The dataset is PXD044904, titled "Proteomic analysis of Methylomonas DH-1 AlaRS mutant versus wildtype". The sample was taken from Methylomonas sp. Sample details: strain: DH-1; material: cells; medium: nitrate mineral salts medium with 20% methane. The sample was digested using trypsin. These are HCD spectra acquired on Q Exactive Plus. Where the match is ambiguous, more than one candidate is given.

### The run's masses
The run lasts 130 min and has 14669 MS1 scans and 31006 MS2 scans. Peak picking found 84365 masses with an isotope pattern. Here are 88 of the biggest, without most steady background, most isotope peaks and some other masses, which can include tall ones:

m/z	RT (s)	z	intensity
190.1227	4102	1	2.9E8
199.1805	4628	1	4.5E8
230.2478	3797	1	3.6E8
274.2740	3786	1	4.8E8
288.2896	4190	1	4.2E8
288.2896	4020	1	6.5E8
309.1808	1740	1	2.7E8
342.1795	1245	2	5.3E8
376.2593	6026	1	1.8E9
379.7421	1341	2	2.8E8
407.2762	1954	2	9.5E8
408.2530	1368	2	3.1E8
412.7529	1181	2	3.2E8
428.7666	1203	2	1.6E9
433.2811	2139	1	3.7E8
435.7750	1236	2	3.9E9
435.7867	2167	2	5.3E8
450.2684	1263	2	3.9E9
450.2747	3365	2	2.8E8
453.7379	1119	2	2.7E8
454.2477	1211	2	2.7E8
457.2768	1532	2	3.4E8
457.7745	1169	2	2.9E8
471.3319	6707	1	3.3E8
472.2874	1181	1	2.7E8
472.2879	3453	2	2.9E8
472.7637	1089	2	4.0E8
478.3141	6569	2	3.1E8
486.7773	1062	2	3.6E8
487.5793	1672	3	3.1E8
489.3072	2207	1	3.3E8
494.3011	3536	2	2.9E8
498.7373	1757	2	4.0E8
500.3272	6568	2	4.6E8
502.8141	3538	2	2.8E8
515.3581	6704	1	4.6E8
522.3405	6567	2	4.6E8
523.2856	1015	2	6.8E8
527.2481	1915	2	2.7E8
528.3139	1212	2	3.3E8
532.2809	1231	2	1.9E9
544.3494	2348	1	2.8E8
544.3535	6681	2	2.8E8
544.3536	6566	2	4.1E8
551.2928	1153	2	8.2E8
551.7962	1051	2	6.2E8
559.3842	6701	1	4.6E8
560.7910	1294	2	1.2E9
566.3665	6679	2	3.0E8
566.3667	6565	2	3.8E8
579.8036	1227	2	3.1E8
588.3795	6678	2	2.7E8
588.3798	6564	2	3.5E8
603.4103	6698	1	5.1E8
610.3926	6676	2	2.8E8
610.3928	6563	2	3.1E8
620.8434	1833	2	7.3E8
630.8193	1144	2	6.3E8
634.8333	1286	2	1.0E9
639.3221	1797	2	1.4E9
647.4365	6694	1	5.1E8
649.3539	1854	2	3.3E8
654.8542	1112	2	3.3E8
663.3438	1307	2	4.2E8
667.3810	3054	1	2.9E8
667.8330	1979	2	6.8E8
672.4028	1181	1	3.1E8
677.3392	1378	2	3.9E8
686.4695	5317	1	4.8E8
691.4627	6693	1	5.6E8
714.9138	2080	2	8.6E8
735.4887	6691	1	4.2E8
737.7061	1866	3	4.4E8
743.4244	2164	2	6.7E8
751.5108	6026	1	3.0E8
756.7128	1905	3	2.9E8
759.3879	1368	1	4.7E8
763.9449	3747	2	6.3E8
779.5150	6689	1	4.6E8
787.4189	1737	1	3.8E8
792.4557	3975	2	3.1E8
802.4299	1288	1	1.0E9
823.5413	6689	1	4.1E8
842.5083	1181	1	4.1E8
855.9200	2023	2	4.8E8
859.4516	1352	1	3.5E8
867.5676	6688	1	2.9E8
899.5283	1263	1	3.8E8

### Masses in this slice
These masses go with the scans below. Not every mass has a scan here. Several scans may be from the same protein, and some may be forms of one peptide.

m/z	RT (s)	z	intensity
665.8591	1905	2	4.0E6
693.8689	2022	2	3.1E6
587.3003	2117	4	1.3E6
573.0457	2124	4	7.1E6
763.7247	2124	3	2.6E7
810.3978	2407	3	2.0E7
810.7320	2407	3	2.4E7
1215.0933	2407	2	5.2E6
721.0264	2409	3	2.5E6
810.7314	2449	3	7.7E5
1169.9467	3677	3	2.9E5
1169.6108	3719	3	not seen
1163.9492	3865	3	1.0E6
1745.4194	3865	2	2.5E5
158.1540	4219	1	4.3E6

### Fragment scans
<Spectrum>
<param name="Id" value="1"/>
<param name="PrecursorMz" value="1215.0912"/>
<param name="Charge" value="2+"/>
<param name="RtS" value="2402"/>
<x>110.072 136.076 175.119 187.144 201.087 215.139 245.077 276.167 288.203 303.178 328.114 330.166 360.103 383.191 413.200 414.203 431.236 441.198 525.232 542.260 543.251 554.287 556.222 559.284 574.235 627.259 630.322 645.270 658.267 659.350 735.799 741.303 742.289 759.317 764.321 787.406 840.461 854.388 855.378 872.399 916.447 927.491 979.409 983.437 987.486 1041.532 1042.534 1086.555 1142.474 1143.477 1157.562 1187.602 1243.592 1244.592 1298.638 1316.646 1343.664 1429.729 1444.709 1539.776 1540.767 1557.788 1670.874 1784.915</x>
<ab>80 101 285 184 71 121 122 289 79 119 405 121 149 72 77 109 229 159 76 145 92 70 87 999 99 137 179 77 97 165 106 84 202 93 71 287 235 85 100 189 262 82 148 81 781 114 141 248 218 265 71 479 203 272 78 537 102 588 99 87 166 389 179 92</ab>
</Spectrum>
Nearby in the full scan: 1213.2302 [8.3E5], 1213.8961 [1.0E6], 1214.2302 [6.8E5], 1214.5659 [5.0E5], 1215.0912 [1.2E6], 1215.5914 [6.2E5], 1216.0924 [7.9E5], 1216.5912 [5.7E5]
Rank 1: TLDEDANLQLETVAEQVEQQR [99%]
Explained peaks:
* 175.119 = y1
* 303.178 = y2
* 431.236 = y3
* 659.350 = y5
* 787.406 = y6
* 916.447 = y7
* 987.486 = y8
* 1086.555 = y9
* 1187.602 = y10
* 1316.646 = y11
* 1429.729 = y12
* 1557.788 = y13
* 1670.874 = y14
* 1784.915 = y15
* 215.139 = b2
* 330.166 = b3
* 574.235 = b5
* 645.270 = b6
* 759.317 = b7
* 872.399 = b8
* 543.251 = y4-17
* 1298.638 = y11-18
* 1539.776 = y13-18
* 1540.767 = y13-17
* 441.198 = b4-18
* 556.222 = b5-18
* 627.259 = b6-18
* 741.303 = b7-18
* 742.289 = b7-17
* 854.388 = b8-18
* 855.378 = b8-17
* 983.437 = b9-17
* 187.144 = a2
* 201.087 = internal-AE
* 245.077 = internal-DE
* 360.103 = internal-DED

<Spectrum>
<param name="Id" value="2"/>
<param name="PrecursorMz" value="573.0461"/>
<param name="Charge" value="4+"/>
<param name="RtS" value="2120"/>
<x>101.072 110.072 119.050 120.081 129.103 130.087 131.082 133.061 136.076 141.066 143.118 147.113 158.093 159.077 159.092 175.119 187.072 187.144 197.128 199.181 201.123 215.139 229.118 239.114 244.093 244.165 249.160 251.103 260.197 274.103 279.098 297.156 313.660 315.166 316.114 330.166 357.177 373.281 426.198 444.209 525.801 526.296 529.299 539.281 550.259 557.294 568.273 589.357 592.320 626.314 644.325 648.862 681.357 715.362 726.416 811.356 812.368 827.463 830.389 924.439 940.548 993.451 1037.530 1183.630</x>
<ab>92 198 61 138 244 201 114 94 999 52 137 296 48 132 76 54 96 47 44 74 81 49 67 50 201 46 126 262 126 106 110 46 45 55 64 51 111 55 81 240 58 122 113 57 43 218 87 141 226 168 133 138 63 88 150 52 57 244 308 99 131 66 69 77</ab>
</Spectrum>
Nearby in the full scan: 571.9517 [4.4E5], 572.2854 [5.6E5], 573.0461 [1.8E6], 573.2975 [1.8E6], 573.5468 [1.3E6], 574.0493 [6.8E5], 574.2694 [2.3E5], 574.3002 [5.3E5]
Rank 1: KGEEISADYLDQLTHSELLK [99%]
Explained peaks:
* 147.113 = y1
* 260.197 = y2
* 373.281 = y3
* 187.144 = y3^2
* 589.357 = y5
* 726.416 = y6
* 827.463 = y7
* 940.548 = y8
* 1183.630 = y10
* 592.320 = y10^2
* 648.862 = y11^2
* 315.166 = b3
* 444.209 = b4
* 557.294 = b5
* 644.325 = b6
* 715.362 = b7
* 830.389 = b8
* 993.451 = b9
* 129.103 = y1-18
* 130.087 = y1-17
* 525.801 = y9-18^2
* 526.296 = y9-17^2
* 297.156 = b3-18
* 426.198 = b4-18
* 539.281 = b5-18
* 626.314 = b6-18
* 313.660 = b6-18^2
* 529.299 = a5
* 131.082 = internal-SA-28
* 141.066 = internal-SA-18
* 159.077 = internal-SA
* 187.072 = internal-GE
* 197.128 = internal-LT-18
* 201.123 = internal-IS
* 215.139 = internal-LT
* 229.118 = internal-LD
* 239.114 = internal-TH
* 244.093 = internal-DQ
* 251.103 = internal-DY-28
* 274.103 = internal-SAD
* 279.098 = internal-DY
* 316.114 = internal-GEE
* 330.166 = internal-EIS
* 357.177 = internal-LDQ
* 101.072 = Imm-Q
* 110.072 = Imm-H
* 136.076 = Imm-Y

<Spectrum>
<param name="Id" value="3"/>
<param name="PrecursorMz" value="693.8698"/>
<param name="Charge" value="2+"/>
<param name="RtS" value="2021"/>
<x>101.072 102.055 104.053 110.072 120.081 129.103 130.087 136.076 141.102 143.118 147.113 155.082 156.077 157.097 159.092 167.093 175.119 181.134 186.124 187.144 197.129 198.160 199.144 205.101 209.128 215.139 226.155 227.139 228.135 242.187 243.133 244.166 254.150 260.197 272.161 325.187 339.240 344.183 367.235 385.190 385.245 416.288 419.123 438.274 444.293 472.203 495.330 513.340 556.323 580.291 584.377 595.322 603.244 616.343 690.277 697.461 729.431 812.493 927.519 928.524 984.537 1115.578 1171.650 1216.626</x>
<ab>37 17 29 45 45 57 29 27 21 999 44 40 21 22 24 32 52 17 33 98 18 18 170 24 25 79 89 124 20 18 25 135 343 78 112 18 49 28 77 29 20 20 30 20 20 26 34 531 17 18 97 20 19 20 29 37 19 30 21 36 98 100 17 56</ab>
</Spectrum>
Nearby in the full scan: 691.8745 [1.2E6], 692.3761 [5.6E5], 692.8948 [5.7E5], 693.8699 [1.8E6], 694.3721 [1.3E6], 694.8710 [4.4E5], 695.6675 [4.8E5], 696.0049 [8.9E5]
Rank 1: (cam)-ITMGDDLAPGVLK [90%]
Explained peaks:
* 147.113 = y1
* 260.197 = y2
* 416.288 = y4
* 513.340 = y5
* 584.377 = y6
* 697.461 = y7
* 812.493 = y8
* 927.519 = y9
* 984.537 = y10
* 1115.578 = y11
* 1216.626 = y12
* 272.161 = b2
* 690.277 = b6
* 129.103 = y1-18
* 130.087 = y1-17
* 242.187 = y2-18
* 254.150 = b2-18
* 385.190 = b3-18
* 143.118 = a1
* 244.166 = a2
* 155.082 = internal-PG
* 157.097 = internal-GV
* 325.187 = internal-APGV
* 367.235 = internal-PGVL
* 419.123 = internal-MGDD
* 104.053 = Imm-M

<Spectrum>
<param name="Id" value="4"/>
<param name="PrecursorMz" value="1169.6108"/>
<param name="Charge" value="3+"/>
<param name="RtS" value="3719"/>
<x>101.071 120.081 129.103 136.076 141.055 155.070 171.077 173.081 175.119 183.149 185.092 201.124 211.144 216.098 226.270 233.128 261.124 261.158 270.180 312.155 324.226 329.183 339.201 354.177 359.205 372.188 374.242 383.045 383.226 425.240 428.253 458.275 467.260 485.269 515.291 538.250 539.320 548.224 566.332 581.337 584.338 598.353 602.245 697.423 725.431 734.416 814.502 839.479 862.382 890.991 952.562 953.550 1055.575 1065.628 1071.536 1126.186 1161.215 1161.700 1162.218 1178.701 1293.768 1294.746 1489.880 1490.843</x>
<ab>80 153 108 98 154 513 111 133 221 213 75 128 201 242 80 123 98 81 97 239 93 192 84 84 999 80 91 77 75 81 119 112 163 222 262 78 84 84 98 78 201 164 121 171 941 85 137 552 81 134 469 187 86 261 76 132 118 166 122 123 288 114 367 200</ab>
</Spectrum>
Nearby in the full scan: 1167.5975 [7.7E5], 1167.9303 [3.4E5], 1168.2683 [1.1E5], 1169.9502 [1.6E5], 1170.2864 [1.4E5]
Rank 1: GVISQIVPIEDM(ox)PYTADGNPVDILLNPLGVPSR via the M+1 peak [70%]; or GVISQIVPIEDM(ox)PYTADGN(deam)PVDILLNPLGVPSR [20%]
Explained peaks for the first candidate:
* 175.119 = y1
* 359.205 = y3
* 458.275 = y4
* 515.291 = y5
* 725.431 = y7
* 839.479 = y8
* 952.562 = y9
* 1065.628 = y10
* 1293.768 = y12
* 1489.880 = y14
* 270.180 = b3
* 485.269 = b5
* 598.353 = b6
* 697.423 = b7
* 1161.700 = y11-17
* 339.201 = b4-18
* 467.260 = b5-18
* 581.337 = b6-17
* 129.103 = a2
* 183.149 = internal-PI-28
* 185.092 = internal-PS
* 201.124 = internal-IS
* 211.144 = internal-PI
* 216.098 = internal-SQ
* 233.128 = internal-PY-28
* 261.124 = internal-PY
* 312.155 = internal-PVD
* 329.183 = internal-ISQ
* 425.240 = internal-PVDI
* 428.253 = internal-VISQ
* 602.245 = internal-PIEDM(ox)
* 101.071 = Imm-Q
* 136.076 = Imm-Y

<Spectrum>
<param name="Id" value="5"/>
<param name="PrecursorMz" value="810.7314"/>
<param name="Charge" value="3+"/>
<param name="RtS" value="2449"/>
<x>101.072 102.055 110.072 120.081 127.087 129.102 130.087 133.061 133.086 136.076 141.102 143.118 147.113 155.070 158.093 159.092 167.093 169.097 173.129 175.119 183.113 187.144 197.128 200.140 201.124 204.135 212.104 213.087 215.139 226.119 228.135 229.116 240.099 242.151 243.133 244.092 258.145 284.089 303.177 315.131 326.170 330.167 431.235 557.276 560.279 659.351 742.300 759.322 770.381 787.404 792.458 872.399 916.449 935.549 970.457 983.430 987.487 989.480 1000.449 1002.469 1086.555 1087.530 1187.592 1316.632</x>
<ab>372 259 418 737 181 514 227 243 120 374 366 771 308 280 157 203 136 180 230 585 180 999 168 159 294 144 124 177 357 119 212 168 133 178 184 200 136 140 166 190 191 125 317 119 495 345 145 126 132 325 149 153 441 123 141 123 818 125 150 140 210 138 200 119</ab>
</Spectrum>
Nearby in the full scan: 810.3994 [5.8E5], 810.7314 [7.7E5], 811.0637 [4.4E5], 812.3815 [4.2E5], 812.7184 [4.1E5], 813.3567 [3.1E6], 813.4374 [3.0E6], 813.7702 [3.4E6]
Rank 1: TLDEDANLQLETVAEQVEQQR via the M+1 peak [99%]
Explained peaks:
* 175.119 = y1
* 303.177 = y2
* 431.235 = y3
* 560.279 = y4
* 659.351 = y5
* 787.404 = y6
* 916.449 = y7
* 987.487 = y8
* 1086.555 = y9
* 1187.592 = y10
* 1316.632 = y11
* 215.139 = b2
* 330.167 = b3
* 759.322 = b7
* 872.399 = b8
* 1000.449 = b9
* 158.093 = y1-17
* 770.381 = y6-17
* 970.457 = y8-17
* 197.128 = b2-18
* 983.430 = b9-17
* 187.144 = a2
* 173.129 = internal-TV-28
* 183.113 = internal-TV-18
* 200.140 = internal-NL-28
* 201.124 = internal-TV
* 228.135 = internal-NL
* 229.116 = internal-LD
* 242.151 = internal-LQ
* 243.133 = internal-LE
* 101.072 = Imm-Q
* 102.055 = Imm-E

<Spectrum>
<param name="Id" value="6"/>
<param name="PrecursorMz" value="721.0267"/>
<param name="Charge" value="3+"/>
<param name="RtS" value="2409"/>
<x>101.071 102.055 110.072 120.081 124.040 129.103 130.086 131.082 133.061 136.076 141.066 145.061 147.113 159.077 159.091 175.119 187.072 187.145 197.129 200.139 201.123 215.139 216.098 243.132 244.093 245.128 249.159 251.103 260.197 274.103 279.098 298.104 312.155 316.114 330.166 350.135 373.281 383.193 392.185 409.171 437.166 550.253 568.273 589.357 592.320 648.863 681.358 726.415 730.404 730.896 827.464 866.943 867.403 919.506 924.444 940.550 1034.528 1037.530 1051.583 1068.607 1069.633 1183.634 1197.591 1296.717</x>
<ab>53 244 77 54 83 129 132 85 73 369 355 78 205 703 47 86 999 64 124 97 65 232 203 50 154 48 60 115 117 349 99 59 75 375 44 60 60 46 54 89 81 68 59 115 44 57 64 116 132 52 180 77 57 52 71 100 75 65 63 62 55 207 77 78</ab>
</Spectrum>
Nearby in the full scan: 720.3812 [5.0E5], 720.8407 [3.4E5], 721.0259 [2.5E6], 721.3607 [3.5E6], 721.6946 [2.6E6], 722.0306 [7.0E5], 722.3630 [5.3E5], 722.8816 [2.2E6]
Relative to scan 2, the neutral mass is about 128.10 Da lighter. Recurring here: that scan's y3^2, y5, y6, y7, y8, y10, y10^2 and y11^2. Shifted by that mass: scan 2's b3 to 187.072 (b2 here), b4 to 316.114 (b3 here).
Rank 1: GEEISADYLDQLTHSELLK [99%]
Explained peaks:
* 147.113 = y1
* 260.197 = y2
* 373.281 = y3
* 187.145 = y3^2
* 589.357 = y5
* 726.415 = y6
* 827.464 = y7
* 940.550 = y8
* 1068.607 = y9
* 1183.634 = y10
* 592.320 = y10^2
* 1296.717 = y11
* 648.863 = y11^2
* 866.943 = y15^2
* 187.072 = b2
* 316.114 = b3
* 129.103 = y1-18
* 130.086 = y1-17
* 1051.583 = y9-17
* 298.104 = b3-18
* 159.077 = a2
* 197.129 = internal-LT-18
* 201.123 = internal-IS
* 215.139 = internal-LT
* 216.098 = internal-DQ-28
* 244.093 = internal-DQ
* 251.103 = internal-DY-28
* 274.103 = internal-SAD
* 279.098 = internal-DY
* 312.155 = internal-EIS-18
* 330.166 = internal-EIS
* 350.135 = internal-ADY
* 392.185 = internal-DYL
* 437.166 = internal-SADY
* 101.071 = Imm-Q
* 102.055 = Imm-E
* 110.072 = Imm-H
* 136.076 = Imm-Y

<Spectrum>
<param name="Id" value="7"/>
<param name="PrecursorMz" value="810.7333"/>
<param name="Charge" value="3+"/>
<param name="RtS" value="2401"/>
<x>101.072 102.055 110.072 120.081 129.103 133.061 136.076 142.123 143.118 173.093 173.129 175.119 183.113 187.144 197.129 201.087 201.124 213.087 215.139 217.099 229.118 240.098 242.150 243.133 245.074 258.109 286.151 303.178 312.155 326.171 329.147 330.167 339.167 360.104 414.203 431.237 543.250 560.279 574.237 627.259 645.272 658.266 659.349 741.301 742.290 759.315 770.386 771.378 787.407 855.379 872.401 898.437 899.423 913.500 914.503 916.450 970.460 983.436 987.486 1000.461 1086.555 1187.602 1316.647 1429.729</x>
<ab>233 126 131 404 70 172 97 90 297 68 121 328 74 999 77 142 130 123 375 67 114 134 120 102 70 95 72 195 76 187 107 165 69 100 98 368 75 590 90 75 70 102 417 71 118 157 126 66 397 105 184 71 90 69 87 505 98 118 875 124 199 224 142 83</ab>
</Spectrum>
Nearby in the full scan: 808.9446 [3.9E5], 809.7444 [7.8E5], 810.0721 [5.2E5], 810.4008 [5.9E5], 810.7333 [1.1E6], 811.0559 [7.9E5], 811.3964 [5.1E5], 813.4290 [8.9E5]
Rank 1: TLDEDANLQLETVAEQVEQQR via the M+1 peak [99%]
Explained peaks:
* 175.119 = y1
* 303.178 = y2
* 431.237 = y3
* 560.279 = y4
* 659.349 = y5
* 787.407 = y6
* 916.450 = y7
* 987.486 = y8
* 1086.555 = y9
* 1187.602 = y10
* 1316.647 = y11
* 1429.729 = y12
* 215.139 = b2
* 330.167 = b3
* 574.237 = b5
* 645.272 = b6
* 759.315 = b7
* 872.401 = b8
* 1000.461 = b9
* 286.151 = y2-17
* 543.250 = y4-17
* 770.386 = y6-17
* 898.437 = y7-18
* 899.423 = y7-17
* 970.460 = y8-17
* 197.129 = b2-18
* 312.155 = b3-18
* 627.259 = b6-18
* 741.301 = b7-18
* 742.290 = b7-17
* 855.379 = b8-17
* 983.436 = b9-17
* 187.144 = a2
* 173.093 = internal-AE-28
* 173.129 = internal-TV-28
* 183.113 = internal-TV-18
* 201.087 = internal-AE
* 201.124 = internal-TV
* 229.118 = internal-LD
* 240.098 = internal-EQ-18
* 242.150 = internal-LQ
* 243.133 = internal-LE
* 258.109 = internal-EQ
* 329.147 = internal-AEQ
* 360.104 = internal-DED
* 101.072 = Imm-Q
* 102.055 = Imm-E

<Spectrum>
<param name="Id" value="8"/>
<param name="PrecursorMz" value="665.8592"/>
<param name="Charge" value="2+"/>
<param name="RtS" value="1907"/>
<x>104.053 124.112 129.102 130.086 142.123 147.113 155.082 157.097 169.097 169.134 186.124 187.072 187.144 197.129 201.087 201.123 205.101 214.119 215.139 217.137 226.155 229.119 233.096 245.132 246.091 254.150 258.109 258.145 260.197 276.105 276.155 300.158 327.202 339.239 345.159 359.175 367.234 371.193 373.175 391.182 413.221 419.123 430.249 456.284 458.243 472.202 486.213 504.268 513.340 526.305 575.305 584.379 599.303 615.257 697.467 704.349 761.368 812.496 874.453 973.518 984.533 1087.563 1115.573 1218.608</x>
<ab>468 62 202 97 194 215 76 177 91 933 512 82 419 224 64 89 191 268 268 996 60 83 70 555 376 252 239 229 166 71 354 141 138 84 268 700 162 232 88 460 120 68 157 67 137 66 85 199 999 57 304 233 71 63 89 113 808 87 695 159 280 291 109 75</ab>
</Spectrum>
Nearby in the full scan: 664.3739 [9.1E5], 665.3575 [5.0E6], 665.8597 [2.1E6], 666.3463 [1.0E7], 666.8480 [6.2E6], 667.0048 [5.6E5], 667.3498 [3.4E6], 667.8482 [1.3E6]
Rank 1: ITMGDDLAPGVLK via the M+1 peak [99%]
Explained peaks:
* 147.113 = y1
* 260.197 = y2
* 513.340 = y5
* 584.379 = y6
* 697.467 = y7
* 812.496 = y8
* 984.533 = y10
* 1115.573 = y11
* 215.139 = b2
* 129.102 = y1-18
* 130.086 = y1-17
* 197.129 = b2-18
* 187.144 = a2
* 254.150 = internal-PGV
* 300.158 = internal-DLA
* 367.234 = internal-PGVL
* 419.123 = internal-MGDD
* 104.053 = Imm-M

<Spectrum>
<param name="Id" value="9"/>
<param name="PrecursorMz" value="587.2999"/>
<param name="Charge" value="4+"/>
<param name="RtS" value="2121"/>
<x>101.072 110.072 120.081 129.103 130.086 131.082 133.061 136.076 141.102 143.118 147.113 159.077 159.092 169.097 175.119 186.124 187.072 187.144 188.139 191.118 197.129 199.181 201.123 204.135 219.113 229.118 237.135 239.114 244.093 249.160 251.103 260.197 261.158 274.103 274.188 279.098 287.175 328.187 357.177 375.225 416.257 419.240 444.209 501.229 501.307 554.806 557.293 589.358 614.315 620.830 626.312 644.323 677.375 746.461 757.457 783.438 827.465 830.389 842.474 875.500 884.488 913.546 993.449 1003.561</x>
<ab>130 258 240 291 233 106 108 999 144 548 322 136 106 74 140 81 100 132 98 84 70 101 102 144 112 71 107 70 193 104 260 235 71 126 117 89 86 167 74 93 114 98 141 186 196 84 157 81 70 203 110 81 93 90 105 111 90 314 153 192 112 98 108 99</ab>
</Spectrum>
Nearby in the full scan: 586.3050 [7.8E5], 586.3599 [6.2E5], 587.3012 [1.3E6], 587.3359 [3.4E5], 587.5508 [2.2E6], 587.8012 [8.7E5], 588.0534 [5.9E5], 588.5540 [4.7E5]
Against scan 2, the neutral mass is about 57.02 Da heavier. The peaks in common include that scan's b5, b6, b8, b9, y1, y2, y3^2 and y5. Shifted by that mass, divided by the ion's charge: scan 2's y6 to 783.438, y7 to 884.488, y10^2 to 620.830, y11^2 to 677.375.
Rank 1: KGEEISADYLDQLTH(cam)SELLK [75%]
Explained peaks:
* 147.113 = y1
* 260.197 = y2
* 187.144 = y3^2
* 589.358 = y5
* 783.438 = y6
* 884.488 = y7
* 620.830 = y10^2
* 677.375 = y11^2
* 186.124 = b2
* 444.209 = b4
* 557.293 = b5
* 644.323 = b6
* 830.389 = b8
* 993.449 = b9
* 129.103 = y1-18
* 130.086 = y1-17
* 554.806 = y9-17^2
* 169.097 = b2-17
* 626.312 = b6-18
* 287.175 = a3
* 131.082 = internal-SA-28
* 159.077 = internal-SA
* 187.072 = internal-GE
* 201.123 = internal-IS
* 229.118 = internal-LD
* 244.093 = internal-DQ
* 251.103 = internal-DY-28
* 274.103 = internal-SAD
* 279.098 = internal-DY
* 357.177 = internal-LDQ
* 101.072 = Imm-Q
* 110.072 = Imm-H
* 136.076 = Imm-Y

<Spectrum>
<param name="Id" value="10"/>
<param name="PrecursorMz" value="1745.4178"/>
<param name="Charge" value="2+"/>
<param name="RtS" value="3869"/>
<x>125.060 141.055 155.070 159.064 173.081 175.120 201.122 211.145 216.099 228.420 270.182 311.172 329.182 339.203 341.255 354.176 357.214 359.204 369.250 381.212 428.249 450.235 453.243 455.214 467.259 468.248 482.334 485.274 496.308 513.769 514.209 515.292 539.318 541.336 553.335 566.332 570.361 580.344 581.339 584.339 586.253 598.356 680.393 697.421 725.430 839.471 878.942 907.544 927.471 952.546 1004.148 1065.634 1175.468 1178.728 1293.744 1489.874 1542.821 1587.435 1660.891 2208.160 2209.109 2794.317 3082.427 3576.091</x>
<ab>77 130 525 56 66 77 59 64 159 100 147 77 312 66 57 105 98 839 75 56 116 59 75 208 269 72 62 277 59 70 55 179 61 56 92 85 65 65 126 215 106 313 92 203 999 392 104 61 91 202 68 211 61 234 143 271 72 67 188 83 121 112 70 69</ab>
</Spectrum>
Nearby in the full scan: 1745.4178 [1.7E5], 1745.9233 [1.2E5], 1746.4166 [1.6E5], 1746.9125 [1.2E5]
Rank 1: GVISQIVPIEDMPYTADGNPVDILLNPLGVPSR [99%]
Explained peaks:
* 175.120 = y1
* 359.204 = y3
* 515.292 = y5
* 725.430 = y7
* 839.471 = y8
* 952.546 = y9
* 1065.634 = y10
* 1178.728 = y11
* 1293.744 = y12
* 1489.874 = y14
* 2208.160 = y21
* 270.182 = b3
* 357.214 = b4
* 485.274 = b5
* 598.356 = b6
* 697.421 = b7
* 907.544 = b9
* 339.203 = b4-18
* 467.259 = b5-18
* 468.248 = b5-17
* 580.344 = b6-18
* 581.339 = b6-17
* 680.393 = b7-17
* 570.361 = a6
* 201.122 = internal-IS
* 211.145 = internal-PI
* 216.099 = internal-SQ
* 311.172 = internal-NPV
* 329.182 = internal-ISQ
* 428.249 = internal-VISQ
* 455.214 = internal-PIED
* 586.253 = internal-PIEDM

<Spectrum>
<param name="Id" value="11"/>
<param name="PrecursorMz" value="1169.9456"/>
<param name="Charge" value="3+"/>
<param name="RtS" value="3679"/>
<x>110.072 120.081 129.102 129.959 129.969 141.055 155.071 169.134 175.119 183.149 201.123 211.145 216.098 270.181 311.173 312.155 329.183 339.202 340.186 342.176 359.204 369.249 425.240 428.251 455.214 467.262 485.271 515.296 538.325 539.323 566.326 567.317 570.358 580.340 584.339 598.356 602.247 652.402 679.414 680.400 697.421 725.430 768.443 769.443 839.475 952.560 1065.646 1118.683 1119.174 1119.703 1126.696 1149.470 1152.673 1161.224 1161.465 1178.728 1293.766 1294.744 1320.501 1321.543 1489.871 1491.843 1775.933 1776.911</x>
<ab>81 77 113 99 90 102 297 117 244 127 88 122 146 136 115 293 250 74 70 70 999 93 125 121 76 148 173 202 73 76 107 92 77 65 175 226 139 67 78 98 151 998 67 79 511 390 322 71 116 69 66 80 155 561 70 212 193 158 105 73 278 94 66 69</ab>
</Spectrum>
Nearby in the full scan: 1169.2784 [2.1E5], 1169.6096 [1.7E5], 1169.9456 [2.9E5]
Rank 1: GVISQIVPIEDM(ox)PYTADGNPVDILLNPLGVPSR via the M+2 peak [75%]; or GVISQIVPIEDM(ox)PYTADGN(deam)PVDILLNPLGVPSR via the M+1 peak [15%]
Explained peaks for the first candidate:
* 175.119 = y1
* 359.204 = y3
* 515.296 = y5
* 725.430 = y7
* 839.475 = y8
* 952.560 = y9
* 1065.646 = y10
* 1178.728 = y11
* 1293.766 = y12
* 1489.871 = y14
* 270.181 = b3
* 485.271 = b5
* 598.356 = b6
* 697.421 = b7
* 342.176 = y3-17
* 339.202 = b4-18
* 467.262 = b5-18
* 580.340 = b6-18
* 679.414 = b7-18
* 680.400 = b7-17
* 129.102 = a2
* 570.358 = a6
* 183.149 = internal-PI-28
* 201.123 = internal-IS
* 211.145 = internal-PI
* 216.098 = internal-SQ
* 311.173 = internal-NPV
* 312.155 = internal-PVD
* 329.183 = internal-ISQ
* 340.186 = internal-PIE
* 425.240 = internal-PVDI
* 428.251 = internal-VISQ
* 455.214 = internal-PIED
* 538.325 = internal-PVDIL
* 602.247 = internal-PIEDM(ox)

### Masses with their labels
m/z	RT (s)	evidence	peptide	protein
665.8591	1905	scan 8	ITMGDDLAPGVLK via the M+1 peak	rpoB
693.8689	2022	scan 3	(cam)-ITMGDDLAPGVLK	rpoB
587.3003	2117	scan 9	KGEEISADYLDQLTH(cam)SELLK (uncertain)	rpoB, if the peptide is right
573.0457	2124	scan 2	KGEEISADYLDQLTHSELLK	rpoB
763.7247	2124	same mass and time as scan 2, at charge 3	KGEEISADYLDQLTHSELLK	rpoB
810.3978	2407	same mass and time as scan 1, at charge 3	TLDEDANLQLETVAEQVEQQR	rpoB
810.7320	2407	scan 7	TLDEDANLQLETVAEQVEQQR via the M+1 peak	rpoB
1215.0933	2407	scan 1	TLDEDANLQLETVAEQVEQQR	rpoB
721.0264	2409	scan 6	GEEISADYLDQLTHSELLK	rpoB
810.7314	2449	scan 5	TLDEDANLQLETVAEQVEQQR via the M+1 peak	rpoB
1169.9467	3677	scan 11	GVISQIVPIEDM(ox)PYTADGNPVDILLNPLGVPSR via the M+2 peak (uncertain)	rpoB
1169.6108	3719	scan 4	GVISQIVPIEDM(ox)PYTADGNPVDILLNPLGVPSR via the M+1 peak (uncertain)	rpoB
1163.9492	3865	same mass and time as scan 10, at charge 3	GVISQIVPIEDMPYTADGNPVDILLNPLGVPSR	rpoB
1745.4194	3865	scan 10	GVISQIVPIEDMPYTADGNPVDILLNPLGVPSR	rpoB
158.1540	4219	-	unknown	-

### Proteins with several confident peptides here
- Scans 1, 2, 3, 4, 5, 6, 7, 8, 10 and 11: 5 peptides of DNA-directed RNA polymerase subunit beta (rpoB, A0A177NUF9, Methylomonas koyamae). These scans cover residues 999-1018, 1021-1041, 1055-1067 and 1093-1125 of its 1358 residues. Scan 9 may belong here too.